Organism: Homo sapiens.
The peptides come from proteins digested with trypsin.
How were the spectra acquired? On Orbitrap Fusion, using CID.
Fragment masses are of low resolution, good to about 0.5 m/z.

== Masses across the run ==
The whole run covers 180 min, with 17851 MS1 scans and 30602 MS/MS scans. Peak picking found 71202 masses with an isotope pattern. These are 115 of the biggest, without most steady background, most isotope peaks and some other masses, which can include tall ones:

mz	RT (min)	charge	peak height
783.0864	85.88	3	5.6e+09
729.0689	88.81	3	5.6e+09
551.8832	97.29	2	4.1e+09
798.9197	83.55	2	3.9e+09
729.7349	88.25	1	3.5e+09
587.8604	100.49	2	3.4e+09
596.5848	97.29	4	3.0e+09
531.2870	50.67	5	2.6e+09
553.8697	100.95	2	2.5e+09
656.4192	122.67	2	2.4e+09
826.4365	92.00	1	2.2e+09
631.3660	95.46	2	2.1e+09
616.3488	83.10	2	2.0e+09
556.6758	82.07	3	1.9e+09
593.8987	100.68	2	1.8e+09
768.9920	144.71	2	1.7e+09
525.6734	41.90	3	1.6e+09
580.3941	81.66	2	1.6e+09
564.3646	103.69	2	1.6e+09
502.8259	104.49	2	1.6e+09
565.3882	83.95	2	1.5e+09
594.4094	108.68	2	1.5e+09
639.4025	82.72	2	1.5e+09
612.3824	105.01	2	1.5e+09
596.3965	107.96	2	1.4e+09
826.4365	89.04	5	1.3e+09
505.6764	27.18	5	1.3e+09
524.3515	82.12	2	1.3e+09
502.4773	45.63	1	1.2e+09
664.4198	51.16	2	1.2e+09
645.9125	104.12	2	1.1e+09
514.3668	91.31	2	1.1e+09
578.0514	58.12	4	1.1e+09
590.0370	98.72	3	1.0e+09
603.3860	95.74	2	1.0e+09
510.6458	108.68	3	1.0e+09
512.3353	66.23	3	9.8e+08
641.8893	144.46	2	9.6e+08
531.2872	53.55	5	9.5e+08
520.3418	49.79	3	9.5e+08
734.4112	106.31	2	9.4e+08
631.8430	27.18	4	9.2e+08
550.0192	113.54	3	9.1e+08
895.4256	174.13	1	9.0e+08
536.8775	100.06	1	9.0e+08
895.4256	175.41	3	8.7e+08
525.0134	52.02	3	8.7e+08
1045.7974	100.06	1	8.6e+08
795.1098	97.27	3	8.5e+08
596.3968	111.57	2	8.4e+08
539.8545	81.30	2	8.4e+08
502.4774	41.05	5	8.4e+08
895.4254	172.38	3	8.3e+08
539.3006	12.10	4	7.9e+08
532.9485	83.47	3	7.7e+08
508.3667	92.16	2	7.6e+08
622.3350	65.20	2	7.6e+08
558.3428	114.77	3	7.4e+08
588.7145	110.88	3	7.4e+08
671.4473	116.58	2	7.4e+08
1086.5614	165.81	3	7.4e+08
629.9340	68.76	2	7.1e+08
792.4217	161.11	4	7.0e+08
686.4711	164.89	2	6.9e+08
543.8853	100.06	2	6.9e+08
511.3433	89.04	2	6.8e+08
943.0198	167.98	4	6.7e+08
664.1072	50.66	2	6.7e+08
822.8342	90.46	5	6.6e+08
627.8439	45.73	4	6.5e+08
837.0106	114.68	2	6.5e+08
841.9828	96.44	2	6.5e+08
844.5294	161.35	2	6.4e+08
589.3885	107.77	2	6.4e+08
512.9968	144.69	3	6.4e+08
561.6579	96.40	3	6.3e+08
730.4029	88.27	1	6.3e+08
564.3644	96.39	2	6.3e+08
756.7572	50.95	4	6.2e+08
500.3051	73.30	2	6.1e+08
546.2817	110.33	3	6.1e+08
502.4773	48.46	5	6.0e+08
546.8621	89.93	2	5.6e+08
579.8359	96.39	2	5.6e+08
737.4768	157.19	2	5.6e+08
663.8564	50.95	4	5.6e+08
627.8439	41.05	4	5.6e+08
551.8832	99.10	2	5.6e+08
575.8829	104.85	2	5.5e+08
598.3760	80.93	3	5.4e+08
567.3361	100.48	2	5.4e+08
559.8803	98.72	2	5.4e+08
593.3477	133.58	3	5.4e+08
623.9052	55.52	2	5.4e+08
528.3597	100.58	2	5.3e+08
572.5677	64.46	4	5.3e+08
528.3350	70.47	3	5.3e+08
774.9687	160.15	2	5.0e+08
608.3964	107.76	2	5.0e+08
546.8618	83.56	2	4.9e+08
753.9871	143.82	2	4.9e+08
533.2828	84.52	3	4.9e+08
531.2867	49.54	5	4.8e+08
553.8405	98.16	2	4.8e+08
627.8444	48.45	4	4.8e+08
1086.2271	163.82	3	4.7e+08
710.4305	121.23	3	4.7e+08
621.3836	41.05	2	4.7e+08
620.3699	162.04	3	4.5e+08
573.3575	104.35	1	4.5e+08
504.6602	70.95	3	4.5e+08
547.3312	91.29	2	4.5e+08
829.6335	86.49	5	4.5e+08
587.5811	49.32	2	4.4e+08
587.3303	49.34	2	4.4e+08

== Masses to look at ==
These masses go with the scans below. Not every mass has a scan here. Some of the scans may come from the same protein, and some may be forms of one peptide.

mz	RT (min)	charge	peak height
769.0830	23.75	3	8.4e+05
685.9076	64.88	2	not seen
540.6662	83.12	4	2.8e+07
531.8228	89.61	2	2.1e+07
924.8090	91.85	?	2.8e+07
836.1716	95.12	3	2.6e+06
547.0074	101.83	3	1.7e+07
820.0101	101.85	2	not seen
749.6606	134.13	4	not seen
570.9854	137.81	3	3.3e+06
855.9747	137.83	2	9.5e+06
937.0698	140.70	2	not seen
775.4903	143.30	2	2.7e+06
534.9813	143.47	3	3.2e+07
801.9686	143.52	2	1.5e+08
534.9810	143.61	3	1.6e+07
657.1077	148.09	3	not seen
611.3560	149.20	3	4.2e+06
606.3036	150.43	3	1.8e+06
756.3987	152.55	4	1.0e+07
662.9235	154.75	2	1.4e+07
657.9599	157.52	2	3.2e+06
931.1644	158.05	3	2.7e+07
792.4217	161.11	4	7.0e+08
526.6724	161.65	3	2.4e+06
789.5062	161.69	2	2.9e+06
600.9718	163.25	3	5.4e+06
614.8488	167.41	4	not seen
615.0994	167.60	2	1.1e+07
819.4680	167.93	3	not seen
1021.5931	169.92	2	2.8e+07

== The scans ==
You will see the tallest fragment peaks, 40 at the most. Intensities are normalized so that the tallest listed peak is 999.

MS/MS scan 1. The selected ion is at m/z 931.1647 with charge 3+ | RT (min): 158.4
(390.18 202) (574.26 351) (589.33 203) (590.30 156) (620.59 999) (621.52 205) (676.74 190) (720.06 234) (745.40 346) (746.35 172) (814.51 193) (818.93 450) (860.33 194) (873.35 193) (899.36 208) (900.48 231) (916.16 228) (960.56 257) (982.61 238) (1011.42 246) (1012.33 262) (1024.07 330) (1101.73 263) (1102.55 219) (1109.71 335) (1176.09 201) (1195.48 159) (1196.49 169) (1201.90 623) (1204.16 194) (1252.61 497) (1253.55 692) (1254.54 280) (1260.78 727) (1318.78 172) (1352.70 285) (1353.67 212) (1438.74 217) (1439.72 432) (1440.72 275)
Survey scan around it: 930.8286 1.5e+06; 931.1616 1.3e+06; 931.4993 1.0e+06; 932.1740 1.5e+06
Shortlist: {"[TMT6plex]-C[Carbamidomethyl]PSPPMINLISVGGQHQGVFGLPR as its M+1 isotope": 0.30, "[TMT6plex]-C[Carbamidomethyl]PSPPMINLISVGGQHQ[Deamidated]GVFGLPR": 0.25, "[TMT6plex]-C[Carbamidomethyl]PSPPMINLISVGGQ[Deamidated]HQGVFGLPR": 0.15, "[TMT6plex]-C[Carbamidomethyl]PSPPMIN[Deamidated]LISVGGQHQGVFGLPR": 0.10}
Source protein: Palmitoyl-protein thioesterase 1 (PPT1, P50897)
Annotation (best match):
390.18 → b1
574.26 → b3
589.33 → y5
676.74 → y13++ or b10++
720.06 → y14++
745.40 → y7
746.35 → y7 isotope
873.35 → y8
899.36 → b6
1101.73 → b19++
1195.48 → y11
1252.61 → y12
1352.70 → b10
1353.67 → b10 isotope
1438.74 → y14
1439.72 → b11
1440.72 → b11 isotope

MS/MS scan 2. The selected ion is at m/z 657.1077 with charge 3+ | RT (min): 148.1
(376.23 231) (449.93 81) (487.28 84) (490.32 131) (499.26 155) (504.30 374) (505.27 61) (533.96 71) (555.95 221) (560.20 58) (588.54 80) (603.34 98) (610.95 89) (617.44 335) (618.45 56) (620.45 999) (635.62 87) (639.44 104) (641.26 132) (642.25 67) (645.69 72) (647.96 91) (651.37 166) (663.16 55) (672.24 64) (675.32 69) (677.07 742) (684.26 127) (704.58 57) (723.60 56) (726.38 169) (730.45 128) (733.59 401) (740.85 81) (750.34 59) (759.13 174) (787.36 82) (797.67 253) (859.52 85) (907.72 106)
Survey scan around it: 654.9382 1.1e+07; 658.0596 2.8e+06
Shortlist: {"[TMT6plex]-K[TMT6plex]PITVLEILQK[TMT6plex]": 0.99}
Source protein: Reversion-inducing cysteine-rich protein with Kazal motifs (RECK, O95980)
Annotation:
376.23 → y1
449.93 → b4++
487.28 → y2-NH3 or y6++
490.32 → b5-H2O++
499.26 → b5++
504.30 → y2
505.27 → y2 isotope
555.95 → b6++
617.44 → y3
618.45 → y3 isotope
620.45 → b7++
651.37 → precursor-H2O+++
677.07 → b8++
730.45 → y4
733.59 → b9++
797.67 → b10++ or b3
859.52 → y5

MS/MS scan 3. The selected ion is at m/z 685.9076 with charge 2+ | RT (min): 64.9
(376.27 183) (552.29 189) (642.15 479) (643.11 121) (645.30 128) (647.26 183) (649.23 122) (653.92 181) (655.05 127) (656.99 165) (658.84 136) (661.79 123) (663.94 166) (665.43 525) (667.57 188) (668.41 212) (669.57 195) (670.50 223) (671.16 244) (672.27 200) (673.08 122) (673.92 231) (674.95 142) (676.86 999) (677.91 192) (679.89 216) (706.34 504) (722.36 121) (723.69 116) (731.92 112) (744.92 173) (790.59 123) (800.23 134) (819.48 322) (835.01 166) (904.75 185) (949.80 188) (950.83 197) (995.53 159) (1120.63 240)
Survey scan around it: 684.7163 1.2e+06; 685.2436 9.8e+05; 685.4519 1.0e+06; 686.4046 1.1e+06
Shortlist: {"IHTSLIGC[Carbamidomethyl]IK[TMT6plex]": 0.98}
Source protein: Disheveled-associated activator of morphogenesis 2 (DAAM2, Q86T65) (or a close relative)
Annotation:
376.27 → y1
552.29 → b5
649.23 → y3
665.43 → b6
676.86 → precursor-H2O++
706.34 → y4
722.36 → b7
819.48 → y5
995.53 → b9
1120.63 → y8

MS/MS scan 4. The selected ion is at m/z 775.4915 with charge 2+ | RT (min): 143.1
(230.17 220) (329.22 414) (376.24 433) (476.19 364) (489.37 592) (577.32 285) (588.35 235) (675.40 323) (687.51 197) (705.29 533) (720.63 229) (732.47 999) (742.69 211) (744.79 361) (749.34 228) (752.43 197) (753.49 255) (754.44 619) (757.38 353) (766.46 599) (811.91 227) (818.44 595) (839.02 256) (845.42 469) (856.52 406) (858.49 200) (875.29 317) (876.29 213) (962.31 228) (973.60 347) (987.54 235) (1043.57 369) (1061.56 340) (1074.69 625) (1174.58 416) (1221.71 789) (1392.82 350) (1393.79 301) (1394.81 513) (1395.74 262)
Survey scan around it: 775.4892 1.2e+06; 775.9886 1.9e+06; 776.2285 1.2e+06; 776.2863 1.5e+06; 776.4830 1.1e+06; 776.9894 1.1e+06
Shortlist: {"[TMT6plex]-VFTQLGSVLK[TMT6plex]": 0.99}
Source protein: Protein arginine methyltransferase NDUFAF7, mitochondrial (NDUFAF7, Q7L592)
Annotation:
329.22 → b1
376.24 → y1
476.19 → b2
489.37 → y2
577.32 → b3
588.35 → y3
675.40 → y4
705.29 → b4
732.47 → y5
766.46 → precursor-H2O++
818.44 → b5
845.42 → y6
858.49 → b6-NH3
973.60 → y7
1043.57 → b8-H2O
1061.56 → b8
1074.69 → y8
1174.58 → b9
1221.71 → y9

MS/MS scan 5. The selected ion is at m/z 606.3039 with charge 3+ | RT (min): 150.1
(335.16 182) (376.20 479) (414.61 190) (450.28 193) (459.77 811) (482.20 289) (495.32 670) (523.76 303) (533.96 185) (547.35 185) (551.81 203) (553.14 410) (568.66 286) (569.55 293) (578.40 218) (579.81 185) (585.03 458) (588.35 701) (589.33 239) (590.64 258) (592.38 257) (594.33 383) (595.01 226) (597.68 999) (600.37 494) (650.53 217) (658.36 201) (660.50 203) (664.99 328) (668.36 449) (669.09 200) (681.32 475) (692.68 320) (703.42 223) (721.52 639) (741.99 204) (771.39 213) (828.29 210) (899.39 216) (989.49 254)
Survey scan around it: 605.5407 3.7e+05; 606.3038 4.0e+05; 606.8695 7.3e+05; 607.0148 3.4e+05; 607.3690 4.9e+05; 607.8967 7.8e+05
Shortlist: {"[TMT6plex]-ITDVIM[Oxidation]AFQAM[Oxidation]C[Carbamidomethyl]R": 0.99}
Source protein: Myosin-11 (MYH11, P35749)
Annotation:
335.16 → y2
414.61 → y6++
450.28 → y7++
459.77 → b6++
482.20 → y3
495.32 → b7++
523.76 → y8++
553.14 → y4
568.66 → b8++
600.37 → precursor-H2O+++
658.36 → b4
668.36 → b10++
681.32 → y5
741.99 → b11++
771.39 → b5
828.29 → y6
899.39 → y7
989.49 → b7

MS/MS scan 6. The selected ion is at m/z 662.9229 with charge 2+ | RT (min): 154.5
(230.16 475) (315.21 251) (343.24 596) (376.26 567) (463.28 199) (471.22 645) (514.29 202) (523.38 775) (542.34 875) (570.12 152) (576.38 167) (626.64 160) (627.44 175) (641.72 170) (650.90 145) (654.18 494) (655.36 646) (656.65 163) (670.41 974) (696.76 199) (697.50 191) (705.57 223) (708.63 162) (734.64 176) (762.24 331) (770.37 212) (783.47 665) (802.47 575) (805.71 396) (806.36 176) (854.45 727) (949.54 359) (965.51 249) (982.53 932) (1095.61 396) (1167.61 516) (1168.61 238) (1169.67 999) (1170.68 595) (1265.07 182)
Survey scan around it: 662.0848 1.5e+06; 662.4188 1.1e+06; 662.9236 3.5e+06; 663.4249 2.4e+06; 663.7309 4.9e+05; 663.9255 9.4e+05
Shortlist: {"[TMT6plex]-LQALFFK[TMT6plex]": 0.99}
Source protein: Disheveled-associated activator of morphogenesis 2 (DAAM2, Q86T65)
Annotation:
315.21 → a1
343.24 → b1
376.26 → y1
471.22 → b2
514.29 → a3
523.38 → y2
542.34 → b3
627.44 → a4
654.18 → precursor-H2O++
655.36 → b4
670.41 → y3
783.47 → y4
802.47 → b5
854.45 → y5
949.54 → b6
965.51 → y6-NH3
982.53 → y6

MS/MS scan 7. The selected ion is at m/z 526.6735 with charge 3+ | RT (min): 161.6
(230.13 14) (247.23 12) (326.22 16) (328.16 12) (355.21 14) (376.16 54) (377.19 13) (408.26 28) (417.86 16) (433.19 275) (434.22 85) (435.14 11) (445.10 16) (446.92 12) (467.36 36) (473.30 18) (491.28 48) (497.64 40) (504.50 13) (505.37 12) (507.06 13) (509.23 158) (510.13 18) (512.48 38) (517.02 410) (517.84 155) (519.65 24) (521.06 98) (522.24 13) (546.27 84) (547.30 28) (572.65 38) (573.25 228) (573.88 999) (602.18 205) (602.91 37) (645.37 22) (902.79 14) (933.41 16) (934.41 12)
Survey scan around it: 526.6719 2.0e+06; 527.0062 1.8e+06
Shortlist: {"[TMT6plex]-IFTTAAVVLGK[TMT6plex]": 0.99}
Source protein: Ras-specific guanine nucleotide-releasing factor 2 (RASGRF2, O14827)
Annotation:
376.16 → y1
377.19 → y1 isotope
408.26 → y6++
433.19 → y2
434.22 → y2 isotope
467.36 → b7++
517.02 → b8++
546.27 → y3
547.30 → y3 isotope
573.25 → b9++ or b3-H2O
602.18 → b10++
645.37 → y4

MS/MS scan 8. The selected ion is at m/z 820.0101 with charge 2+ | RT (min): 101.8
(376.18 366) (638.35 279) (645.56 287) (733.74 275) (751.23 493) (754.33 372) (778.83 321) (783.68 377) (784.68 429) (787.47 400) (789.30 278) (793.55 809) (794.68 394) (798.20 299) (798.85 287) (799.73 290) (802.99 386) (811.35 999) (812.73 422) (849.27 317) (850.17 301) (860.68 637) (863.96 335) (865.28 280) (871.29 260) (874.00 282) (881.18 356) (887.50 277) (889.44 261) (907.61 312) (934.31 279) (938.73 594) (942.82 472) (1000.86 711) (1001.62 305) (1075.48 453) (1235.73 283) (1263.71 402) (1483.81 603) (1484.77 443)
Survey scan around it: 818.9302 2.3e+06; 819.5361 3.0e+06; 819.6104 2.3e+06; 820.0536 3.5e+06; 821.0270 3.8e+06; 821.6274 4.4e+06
Shortlist: {"[TMT6plex]-RFQINIYVK[TMT6plex]": 0.95}
Source protein: Lysosome membrane protein 2 (SCARB2, Q14108)
Annotation:
376.18 → y1
638.35 → y3
751.23 → y4
811.35 → precursor-H2O++
865.28 → y5
871.29 → b5-NH3
1235.73 → a8 or y8-H2O
1263.71 → b8

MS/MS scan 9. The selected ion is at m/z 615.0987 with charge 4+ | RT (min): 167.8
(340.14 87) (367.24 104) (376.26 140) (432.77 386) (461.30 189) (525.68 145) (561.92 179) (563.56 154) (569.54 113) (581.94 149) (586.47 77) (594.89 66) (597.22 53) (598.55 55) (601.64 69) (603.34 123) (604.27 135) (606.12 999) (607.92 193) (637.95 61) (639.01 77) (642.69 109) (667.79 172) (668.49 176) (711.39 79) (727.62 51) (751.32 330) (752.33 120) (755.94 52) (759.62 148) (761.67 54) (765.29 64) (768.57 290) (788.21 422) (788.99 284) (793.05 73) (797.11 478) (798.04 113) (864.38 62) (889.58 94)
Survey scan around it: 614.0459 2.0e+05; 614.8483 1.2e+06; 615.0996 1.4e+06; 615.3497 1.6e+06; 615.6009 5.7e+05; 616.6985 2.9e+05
Shortlist: {"[TMT6plex]-MAATFIGNSTAIQELFK[TMT6plex]R as its M+1 isotope": 0.98}
Source protein: Tubulin beta-4A chain (TUBB4A, P04350)
Annotation:
432.77 → b6++
461.30 → y5++ or b7++
561.92 → b9++
569.54 → y13+++
581.94 → y7++
603.34 → b10-H2O++
604.27 → b4
639.01 → b11-H2O++
667.79 → y9++
711.39 → y10++
751.32 → b5
752.33 → b5 isotope
759.62 → b13-H2O++ or y11-H2O++
768.57 → y11++ or b13++
797.11 → y12++
864.38 → b6
889.58 → b15++

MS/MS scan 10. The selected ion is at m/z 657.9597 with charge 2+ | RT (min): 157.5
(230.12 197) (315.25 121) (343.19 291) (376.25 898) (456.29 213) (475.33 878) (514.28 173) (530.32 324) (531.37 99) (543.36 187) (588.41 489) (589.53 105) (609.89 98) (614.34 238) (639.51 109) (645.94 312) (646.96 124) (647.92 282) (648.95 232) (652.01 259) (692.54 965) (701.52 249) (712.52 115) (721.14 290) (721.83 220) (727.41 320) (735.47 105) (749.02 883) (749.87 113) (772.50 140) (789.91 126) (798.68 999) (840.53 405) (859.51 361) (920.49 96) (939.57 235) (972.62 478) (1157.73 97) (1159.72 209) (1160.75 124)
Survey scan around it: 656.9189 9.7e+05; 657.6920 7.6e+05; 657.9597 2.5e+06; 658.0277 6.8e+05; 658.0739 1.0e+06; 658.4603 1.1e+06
Shortlist: {"[TMT6plex]-ILSALIVK[TMT6plex]": 0.99}
Source protein: Mitoguardin 1 (MIGA1, Q8NAN2)
Annotation:
315.25 → a1
343.19 → b1
376.25 → y1
456.29 → b2
475.33 → y2
543.36 → b3
588.41 → y3
589.53 → y3 isotope
614.34 → b4
701.52 → y4
727.41 → b5
772.50 → y5
840.53 → b6
859.51 → y6
939.57 → b7
972.62 → y7

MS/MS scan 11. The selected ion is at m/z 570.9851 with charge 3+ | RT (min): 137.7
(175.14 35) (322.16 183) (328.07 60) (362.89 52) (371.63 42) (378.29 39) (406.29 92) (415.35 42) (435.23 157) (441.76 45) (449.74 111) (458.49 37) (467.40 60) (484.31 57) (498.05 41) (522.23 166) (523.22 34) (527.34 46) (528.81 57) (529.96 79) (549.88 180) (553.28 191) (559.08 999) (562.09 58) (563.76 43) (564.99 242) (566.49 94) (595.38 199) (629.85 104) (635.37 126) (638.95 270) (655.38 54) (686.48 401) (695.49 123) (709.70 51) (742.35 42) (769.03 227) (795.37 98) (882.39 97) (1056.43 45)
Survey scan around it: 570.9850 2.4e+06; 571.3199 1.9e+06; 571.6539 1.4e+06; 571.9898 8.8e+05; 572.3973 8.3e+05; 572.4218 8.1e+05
Shortlist: {"[TMT6plex]-LALQSSSC[Carbamidomethyl]LSLFR": 0.99}
Source protein: Nck-associated protein 1 (NCKAP1, Q9Y2A7)
Annotation:
175.14 → y1
322.16 → y2
406.29 → b6-H2O++
415.35 → b6++
435.23 → y3
441.76 → y7++
449.74 → b7-H2O++
522.23 → y4
523.22 → y4 isotope
527.34 → b3
528.81 → y9++
529.96 → b8-H2O++
564.99 → precursor-H2O+++
595.38 → b9++
629.85 → b10-H2O++
635.37 → y5
638.95 → b10++
655.38 → b4
686.48 → b11-H2O++
695.49 → b11++
742.35 → b5
769.03 → b12++
795.37 → y6
882.39 → y7
1056.43 → y9

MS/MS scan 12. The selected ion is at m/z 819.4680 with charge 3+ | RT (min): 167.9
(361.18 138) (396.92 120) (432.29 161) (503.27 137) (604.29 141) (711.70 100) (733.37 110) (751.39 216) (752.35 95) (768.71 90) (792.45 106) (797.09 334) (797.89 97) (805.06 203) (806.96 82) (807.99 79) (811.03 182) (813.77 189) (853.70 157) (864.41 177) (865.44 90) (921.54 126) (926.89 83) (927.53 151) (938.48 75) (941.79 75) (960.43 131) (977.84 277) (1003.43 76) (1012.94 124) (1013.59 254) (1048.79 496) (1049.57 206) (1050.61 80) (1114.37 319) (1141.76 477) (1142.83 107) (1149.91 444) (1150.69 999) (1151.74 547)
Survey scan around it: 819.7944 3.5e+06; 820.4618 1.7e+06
Shortlist: {"[TMT6plex]-MAATFIGNSTAIQELFK[TMT6plex]R": 0.90}
Source protein: Tubulin beta-4A chain (TUBB4A, P04350)
Annotation:
361.18 → b1
396.92 → y4++
432.29 → b2
503.27 → b3
604.29 → b4
711.70 → y10++
733.37 → b5-H2O
751.39 → b5
752.35 → b5 isotope
768.71 → y11++ or b13++
792.45 → y4
797.09 → y12++
813.77 → precursor-H2O+++
853.70 → y13++
864.41 → b6
865.44 → b6 isotope
921.54 → y5
926.89 → y14++
977.84 → y15++
1012.94 → y16++
1048.79 → y17++
1049.57 → y6
1050.61 → y6 isotope
1141.76 → b17++

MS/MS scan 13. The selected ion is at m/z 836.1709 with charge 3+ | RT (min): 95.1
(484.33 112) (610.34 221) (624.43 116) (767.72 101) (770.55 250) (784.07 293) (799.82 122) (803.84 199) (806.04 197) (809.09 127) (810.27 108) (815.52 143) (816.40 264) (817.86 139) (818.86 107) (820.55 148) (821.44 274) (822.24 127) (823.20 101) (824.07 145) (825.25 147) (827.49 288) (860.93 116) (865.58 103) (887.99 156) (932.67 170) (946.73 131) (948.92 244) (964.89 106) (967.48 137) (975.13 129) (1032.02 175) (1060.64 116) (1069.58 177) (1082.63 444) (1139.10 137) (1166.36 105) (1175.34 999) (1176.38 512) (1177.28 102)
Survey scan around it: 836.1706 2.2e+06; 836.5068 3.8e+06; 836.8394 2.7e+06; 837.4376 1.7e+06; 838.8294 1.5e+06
Shortlist: {"[TMT6plex]-ITGYIIK[TMT6plex]YEK[TMT6plex]PGSPPR": 0.99}
Source protein: Fibronectin (FN1, P02751)
Annotation:
484.33 → y7++ or b3-NH3
610.34 → y6
624.43 → b7++
770.55 → b9++
809.09 → y10++
865.58 → y11++
967.48 → y7
1032.02 → y14++
1069.58 → b13++
1082.63 → y15++

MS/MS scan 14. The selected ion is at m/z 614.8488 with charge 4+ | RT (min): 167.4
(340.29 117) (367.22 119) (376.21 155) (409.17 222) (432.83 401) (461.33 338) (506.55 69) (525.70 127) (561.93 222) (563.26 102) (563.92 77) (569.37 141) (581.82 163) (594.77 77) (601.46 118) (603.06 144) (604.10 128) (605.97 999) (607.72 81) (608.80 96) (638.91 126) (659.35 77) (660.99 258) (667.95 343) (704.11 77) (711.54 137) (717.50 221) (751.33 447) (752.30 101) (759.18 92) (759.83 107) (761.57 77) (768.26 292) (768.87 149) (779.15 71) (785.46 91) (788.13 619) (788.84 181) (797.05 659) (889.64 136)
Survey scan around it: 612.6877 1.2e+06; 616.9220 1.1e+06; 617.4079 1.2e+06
Same neutral mass as scan 12, at another charge. The peaks in common include scan 12's b5, y10++ and y12++.
Shortlist: {"[TMT6plex]-MAATFIGNSTAIQELFK[TMT6plex]R": 0.99}
Source protein: Tubulin beta-4A chain (TUBB4A, P04350)
Annotation:
340.29 → y3++
432.83 → b6++
461.33 → y5++ or b7++
561.93 → b9++
581.82 → y7++
638.91 → b11-H2O++
667.95 → y9++
711.54 → y10++
751.33 → b5
752.30 → b5 isotope
768.26 → b13++ or y11++
788.13 → y12-H2O++
797.05 → y12++
889.64 → b15++

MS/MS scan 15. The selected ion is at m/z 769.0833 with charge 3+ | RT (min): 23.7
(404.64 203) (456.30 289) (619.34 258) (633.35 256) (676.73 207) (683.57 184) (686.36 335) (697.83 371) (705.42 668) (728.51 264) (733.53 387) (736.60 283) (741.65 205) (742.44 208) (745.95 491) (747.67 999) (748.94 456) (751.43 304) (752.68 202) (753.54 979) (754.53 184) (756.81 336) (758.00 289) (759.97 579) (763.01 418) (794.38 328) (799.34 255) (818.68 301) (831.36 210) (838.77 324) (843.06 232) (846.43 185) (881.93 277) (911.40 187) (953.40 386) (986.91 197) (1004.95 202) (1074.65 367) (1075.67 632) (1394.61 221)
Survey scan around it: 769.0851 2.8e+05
Shortlist: {"[TMT6plex]-K[TMT6plex]GPP[Oxidation]GPP[Oxidation]GSSGPP[Oxidation]GPAGATGR": 0.65}
Source protein: Collagen alpha-4(IV) chain (COL4A4, P53420), if the peptide is right
Annotation:
456.30 → b5++
633.35 → b9++
676.73 → b10++
686.36 → y8
697.83 → y16++
705.42 → b11++
741.65 → b3
763.01 → precursor-H2O+++
799.34 → y9
831.36 → y19++
838.77 → b14++
911.40 → b5
953.40 → y11
986.91 → b18++
1394.61 → y16

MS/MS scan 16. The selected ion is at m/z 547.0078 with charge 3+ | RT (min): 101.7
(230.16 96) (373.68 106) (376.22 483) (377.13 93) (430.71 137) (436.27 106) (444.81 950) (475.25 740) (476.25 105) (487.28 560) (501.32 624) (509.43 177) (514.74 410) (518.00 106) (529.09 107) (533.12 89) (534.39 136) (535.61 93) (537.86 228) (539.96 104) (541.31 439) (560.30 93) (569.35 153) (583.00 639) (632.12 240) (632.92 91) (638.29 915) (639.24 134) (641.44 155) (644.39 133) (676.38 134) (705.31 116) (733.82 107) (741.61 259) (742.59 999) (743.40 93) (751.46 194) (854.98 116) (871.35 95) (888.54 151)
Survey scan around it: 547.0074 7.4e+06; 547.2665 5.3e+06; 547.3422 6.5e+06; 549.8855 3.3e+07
The same neutral mass as scan 8, at another charge and at about the same time. Recurring here: that scan's y1, y3 and y4.
Shortlist: {"[TMT6plex]-RFQINIYVK[TMT6plex]": 0.99}
Source protein: Lysosome membrane protein 2 (SCARB2, Q14108)
Annotation:
376.22 → y1
377.13 → y1 isotope
444.81 → b5++
475.25 → y2
476.25 → y2 isotope
501.32 → b6++
541.31 → precursor-H2O+++
583.00 → b7++
638.29 → y3
639.24 → y3 isotope
751.46 → y4
888.54 → b5

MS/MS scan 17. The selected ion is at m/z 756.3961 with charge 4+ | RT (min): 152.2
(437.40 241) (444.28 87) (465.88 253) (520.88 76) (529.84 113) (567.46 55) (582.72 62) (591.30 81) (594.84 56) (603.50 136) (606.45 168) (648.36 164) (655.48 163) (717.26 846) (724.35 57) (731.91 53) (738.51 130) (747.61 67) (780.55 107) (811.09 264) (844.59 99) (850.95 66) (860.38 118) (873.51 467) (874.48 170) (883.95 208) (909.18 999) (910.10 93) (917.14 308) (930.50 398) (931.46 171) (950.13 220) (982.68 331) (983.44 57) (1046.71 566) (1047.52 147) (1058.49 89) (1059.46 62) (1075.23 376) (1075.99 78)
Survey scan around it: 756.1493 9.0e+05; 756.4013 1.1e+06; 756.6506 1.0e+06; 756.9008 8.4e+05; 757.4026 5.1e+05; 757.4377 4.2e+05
Shortlist: {"[TMT6plex]-VILQPDVHPGNC[Carbamidomethyl]WAFQGPQGFAVVR as its M+1 isotope": 0.50, "[TMT6plex]-VILQPDVHPGN[Deamidated]C[Carbamidomethyl]WAFQGPQGFAVVR": 0.10, "[TMT6plex]-VILQPDVHPGNC[Carbamidomethyl]WAFQGPQ[Deamidated]GFAVVR": 0.10, "[TMT6plex]-VILQ[Deamidated]PDVHPGNC[Carbamidomethyl]WAFQGPQGFAVVR": 0.10}
Source protein: SUN domain-containing protein 2 (SUN2, Q9UH99)
Annotation (best match):
437.40 → y8++
444.28 → y4
465.88 → y9++
529.84 → y10++
591.30 → y5
603.50 → y11++
648.36 → y6
655.48 → a4
731.91 → y13++
780.55 → b5 or b12++
873.51 → y8
874.48 → y8 isotope
909.18 → b14++
930.50 → y9
931.46 → y9 isotope
982.68 → b15++
1046.71 → b16++
1058.49 → y10
1059.46 → y10 isotope
1075.23 → b17++

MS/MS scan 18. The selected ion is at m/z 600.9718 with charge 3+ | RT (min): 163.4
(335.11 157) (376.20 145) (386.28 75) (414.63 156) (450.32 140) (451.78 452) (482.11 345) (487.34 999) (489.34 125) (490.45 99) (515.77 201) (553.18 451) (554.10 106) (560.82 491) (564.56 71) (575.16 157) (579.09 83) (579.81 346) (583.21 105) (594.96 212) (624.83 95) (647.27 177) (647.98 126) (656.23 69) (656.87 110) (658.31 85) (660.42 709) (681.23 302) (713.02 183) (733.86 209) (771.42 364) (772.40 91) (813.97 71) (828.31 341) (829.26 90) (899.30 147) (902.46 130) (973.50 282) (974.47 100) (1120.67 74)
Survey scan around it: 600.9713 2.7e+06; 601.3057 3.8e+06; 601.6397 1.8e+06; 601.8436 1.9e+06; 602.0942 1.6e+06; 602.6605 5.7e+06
Relative to scan 5, the neutral mass is about 16.00 Da lighter. Recurring here: scan 5's y2, y3, y4, y5, y6, y6++, y7 and y7++. Moved by the same mass, divided by the ion's charge: that scan's b6++ to 451.78, b7 to 973.50, b7++ to 487.34, b8++ to 560.82, b10++ to 660.42.
Shortlist: {"[TMT6plex]-ITDVIMAFQAM[Oxidation]C[Carbamidomethyl]R": 0.99}
Source protein: Myosin-11 (MYH11, P35749)
Annotation:
335.11 → y2
386.28 → b5++
414.63 → y6++
450.32 → y7++
451.78 → b6++
482.11 → y3
487.34 → b7++
515.77 → y8++
553.18 → y4
554.10 → y4 isotope
560.82 → b8++
594.96 → precursor-H2O+++
624.83 → b9++
658.31 → b4
660.42 → b10++
681.23 → y5
733.86 → b11++
771.42 → b5
772.40 → b5 isotope
813.97 → b12++
828.31 → y6
829.26 → y6 isotope
899.30 → y7
902.46 → b6
973.50 → b7
974.47 → b7 isotope
1120.67 → b8

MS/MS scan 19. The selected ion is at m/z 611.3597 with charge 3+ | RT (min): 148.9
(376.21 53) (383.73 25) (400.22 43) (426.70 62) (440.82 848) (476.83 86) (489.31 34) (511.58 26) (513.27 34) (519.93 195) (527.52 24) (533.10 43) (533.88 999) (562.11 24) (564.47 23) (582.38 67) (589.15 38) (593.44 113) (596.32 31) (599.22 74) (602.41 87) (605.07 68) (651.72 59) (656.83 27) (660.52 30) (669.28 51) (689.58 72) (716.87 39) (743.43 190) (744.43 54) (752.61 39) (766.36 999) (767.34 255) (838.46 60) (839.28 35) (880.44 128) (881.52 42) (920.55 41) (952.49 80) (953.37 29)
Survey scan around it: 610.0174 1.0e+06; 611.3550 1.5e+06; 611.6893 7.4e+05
Shortlist: {"[TMT6plex]-VPGIFHWPGVLPAGR": 0.90}
Source protein: Arylsulfatase D (ARSD, P51689)
Annotation:
383.73 → y8++
400.22 → y4
440.82 → b6++
476.83 → y9++
513.27 → y5
533.88 → b7++
582.38 → b8++
596.32 → b4
660.52 → b10++
669.28 → y7
716.87 → b11++
743.43 → b5
744.43 → b5 isotope
752.61 → y14++
766.36 → y8
767.34 → y8 isotope
880.44 → b6
881.52 → b6 isotope
952.49 → y9
953.37 → y9 isotope

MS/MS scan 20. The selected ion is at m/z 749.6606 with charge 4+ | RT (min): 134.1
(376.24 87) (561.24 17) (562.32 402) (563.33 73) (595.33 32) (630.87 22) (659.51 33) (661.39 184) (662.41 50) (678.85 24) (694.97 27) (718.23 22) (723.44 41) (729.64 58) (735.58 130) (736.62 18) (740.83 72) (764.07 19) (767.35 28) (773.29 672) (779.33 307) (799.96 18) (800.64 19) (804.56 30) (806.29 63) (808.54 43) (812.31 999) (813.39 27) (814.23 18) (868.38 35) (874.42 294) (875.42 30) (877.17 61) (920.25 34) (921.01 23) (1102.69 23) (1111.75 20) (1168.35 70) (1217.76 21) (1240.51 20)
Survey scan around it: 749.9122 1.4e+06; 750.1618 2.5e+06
Shortlist: {"[TMT6plex]-AGQM[Oxidation]VTVWAAGAGVAHSPPSTLVWK[TMT6plex]": 0.90}
Source protein: Lamin-B2 (LMNB2, Q03252)
Annotation:
376.24 → y1
562.32 → y2
563.33 → y2 isotope
661.39 → y3
662.41 → y3 isotope
694.97 → b12++
723.44 → b13++
773.29 → b14++
804.56 → y13++
808.54 → b15++
877.17 → b16++
1102.69 → b21-H2O++
1168.35 → b22++
1217.76 → b23++

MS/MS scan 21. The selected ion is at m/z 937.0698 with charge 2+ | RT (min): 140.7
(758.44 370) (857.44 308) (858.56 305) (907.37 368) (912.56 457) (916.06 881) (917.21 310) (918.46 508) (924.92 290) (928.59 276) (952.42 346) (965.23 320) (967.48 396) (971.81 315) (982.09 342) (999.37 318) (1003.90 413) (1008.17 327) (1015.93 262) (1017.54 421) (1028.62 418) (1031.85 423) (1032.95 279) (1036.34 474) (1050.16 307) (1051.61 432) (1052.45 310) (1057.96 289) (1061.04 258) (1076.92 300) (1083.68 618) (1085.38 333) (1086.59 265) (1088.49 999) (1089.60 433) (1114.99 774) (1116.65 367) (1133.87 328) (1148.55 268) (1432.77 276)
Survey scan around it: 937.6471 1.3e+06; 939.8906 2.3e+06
Shortlist: {"[TMT6plex]-VIQYLAVVASSHK[TMT6plex]": 0.80}
Source protein: Myosin-11 (MYH11, P35749), if the peptide is right
Annotation:
758.44 → y5
857.44 → y6

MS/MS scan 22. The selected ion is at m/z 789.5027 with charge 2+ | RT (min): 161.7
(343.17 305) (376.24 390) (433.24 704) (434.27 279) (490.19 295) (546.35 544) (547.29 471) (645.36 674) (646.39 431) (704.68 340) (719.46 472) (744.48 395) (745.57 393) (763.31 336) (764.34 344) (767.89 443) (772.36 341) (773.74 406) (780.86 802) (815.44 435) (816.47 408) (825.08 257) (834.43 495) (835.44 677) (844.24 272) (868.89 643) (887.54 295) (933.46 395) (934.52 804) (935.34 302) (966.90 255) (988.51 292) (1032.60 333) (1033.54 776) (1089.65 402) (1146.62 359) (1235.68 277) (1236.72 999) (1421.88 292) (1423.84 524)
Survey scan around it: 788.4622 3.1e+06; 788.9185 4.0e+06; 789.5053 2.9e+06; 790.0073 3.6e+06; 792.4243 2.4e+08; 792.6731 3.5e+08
The same neutral mass as scan 7, in a different charge state and at about the same time. The peaks in common include that scan's y1, y2, y3 and y4.
Shortlist: {"[TMT6plex]-IFTTAAVVLGK[TMT6plex]": 0.99}
Source protein: Ras-specific guanine nucleotide-releasing factor 2 (RASGRF2, O14827)
Annotation:
343.17 → b1
376.24 → y1
433.24 → y2
434.27 → y2 isotope
490.19 → b2
546.35 → y3
645.36 → y4
744.48 → y5
763.31 → b5
815.44 → y6
834.43 → b6
933.46 → b7
1032.60 → b8
1235.68 → y10

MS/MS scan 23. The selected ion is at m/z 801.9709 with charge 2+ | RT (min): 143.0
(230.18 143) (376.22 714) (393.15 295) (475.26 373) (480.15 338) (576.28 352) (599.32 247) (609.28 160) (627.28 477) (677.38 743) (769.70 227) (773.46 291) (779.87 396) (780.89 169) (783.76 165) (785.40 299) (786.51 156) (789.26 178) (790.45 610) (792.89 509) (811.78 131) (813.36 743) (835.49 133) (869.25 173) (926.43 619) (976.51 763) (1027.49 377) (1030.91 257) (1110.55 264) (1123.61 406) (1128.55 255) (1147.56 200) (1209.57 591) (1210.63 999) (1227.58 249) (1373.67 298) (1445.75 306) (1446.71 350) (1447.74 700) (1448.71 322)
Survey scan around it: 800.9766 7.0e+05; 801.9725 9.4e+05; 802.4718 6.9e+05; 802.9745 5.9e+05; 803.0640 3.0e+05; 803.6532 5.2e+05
Shortlist: {"[TMT6plex]-YSFWLTTVK[TMT6plex]": 0.99}
Source protein: Collagen alpha-4(IV) chain (COL4A4, P53420)
Annotation:
376.22 → y1
393.15 → b1
475.26 → y2
480.15 → b2
576.28 → y3
599.32 → a3
609.28 → b3-H2O
627.28 → b3
677.38 → y4
773.46 → y5-NH3
785.40 → a4
790.45 → y5
792.89 → precursor-H2O++
813.36 → b4
926.43 → b5
976.51 → y6
1027.49 → b6
1110.55 → b7-H2O
1123.61 → y7
1128.55 → b7
1209.57 → b8-H2O
1210.63 → y8
1227.58 → b8

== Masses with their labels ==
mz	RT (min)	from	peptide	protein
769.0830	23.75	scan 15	[TMT6plex]-K[TMT6plex]GPP[Oxidation]GPP[Oxidation]GSSGPP[Oxidation]GPAGATGR (uncertain)	COL4A4, if the peptide is right
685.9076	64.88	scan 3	IHTSLIGC[Carbamidomethyl]IK[TMT6plex]	DAAM2 (or a close relative)
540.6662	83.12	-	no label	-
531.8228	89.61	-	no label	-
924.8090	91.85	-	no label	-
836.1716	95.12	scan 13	[TMT6plex]-ITGYIIK[TMT6plex]YEK[TMT6plex]PGSPPR	FN1
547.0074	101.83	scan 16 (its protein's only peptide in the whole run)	[TMT6plex]-RFQINIYVK[TMT6plex]	SCARB2 (rests on one peptide)
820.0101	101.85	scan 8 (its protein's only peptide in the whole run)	[TMT6plex]-RFQINIYVK[TMT6plex]	SCARB2 (rests on one peptide)
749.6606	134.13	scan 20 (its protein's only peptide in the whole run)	[TMT6plex]-AGQM[Oxidation]VTVWAAGAGVAHSPPSTLVWK[TMT6plex]	LMNB2 (rests on one peptide)
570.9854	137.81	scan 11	[TMT6plex]-LALQSSSC[Carbamidomethyl]LSLFR	NCKAP1
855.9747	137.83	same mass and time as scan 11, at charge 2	[TMT6plex]-LALQSSSC[Carbamidomethyl]LSLFR	NCKAP1
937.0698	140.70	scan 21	[TMT6plex]-VIQYLAVVASSHK[TMT6plex] (uncertain)	MYH11, if the peptide is right
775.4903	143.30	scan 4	[TMT6plex]-VFTQLGSVLK[TMT6plex]	NDUFAF7
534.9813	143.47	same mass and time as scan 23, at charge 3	[TMT6plex]-YSFWLTTVK[TMT6plex]	COL4A4
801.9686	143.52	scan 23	[TMT6plex]-YSFWLTTVK[TMT6plex]	COL4A4
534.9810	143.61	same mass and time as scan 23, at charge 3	[TMT6plex]-YSFWLTTVK[TMT6plex]	COL4A4
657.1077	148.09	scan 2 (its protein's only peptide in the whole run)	[TMT6plex]-K[TMT6plex]PITVLEILQK[TMT6plex]	RECK (rests on one peptide)
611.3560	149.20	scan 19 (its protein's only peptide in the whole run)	[TMT6plex]-VPGIFHWPGVLPAGR	ARSD (rests on one peptide)
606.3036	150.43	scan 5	[TMT6plex]-ITDVIM[Oxidation]AFQAM[Oxidation]C[Carbamidomethyl]R	MYH11
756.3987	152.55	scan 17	[TMT6plex]-VILQPDVHPGNC[Carbamidomethyl]WAFQGPQGFAVVR as its M+1 isotope (modification uncertain)	SUN2
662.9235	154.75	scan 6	[TMT6plex]-LQALFFK[TMT6plex]	DAAM2
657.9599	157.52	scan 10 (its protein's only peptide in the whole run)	[TMT6plex]-ILSALIVK[TMT6plex]	MIGA1 (rests on one peptide)
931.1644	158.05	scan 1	[TMT6plex]-C[Carbamidomethyl]PSPPMINLISVGGQHQGVFGLPR as its M+1 isotope (modification uncertain)	PPT1
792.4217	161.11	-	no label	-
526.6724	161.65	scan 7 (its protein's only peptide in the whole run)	[TMT6plex]-IFTTAAVVLGK[TMT6plex]	RASGRF2 (rests on one peptide)
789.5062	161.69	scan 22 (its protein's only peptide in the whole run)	[TMT6plex]-IFTTAAVVLGK[TMT6plex]	RASGRF2 (rests on one peptide)
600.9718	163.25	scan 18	[TMT6plex]-ITDVIMAFQAM[Oxidation]C[Carbamidomethyl]R	MYH11
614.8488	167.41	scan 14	[TMT6plex]-MAATFIGNSTAIQELFK[TMT6plex]R	TUBB4A
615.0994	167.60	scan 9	[TMT6plex]-MAATFIGNSTAIQELFK[TMT6plex]R as its M+1 isotope	TUBB4A
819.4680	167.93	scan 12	[TMT6plex]-MAATFIGNSTAIQELFK[TMT6plex]R	TUBB4A
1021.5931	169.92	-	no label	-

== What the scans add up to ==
- Scans 3 and 6: 2 peptides of Disheveled-associated activator of morphogenesis 2 (DAAM2, Q86T65). These scans cover residues 173-182 and 759-765 of its 1068 residues. 1 of the peptides could also come from a close relative.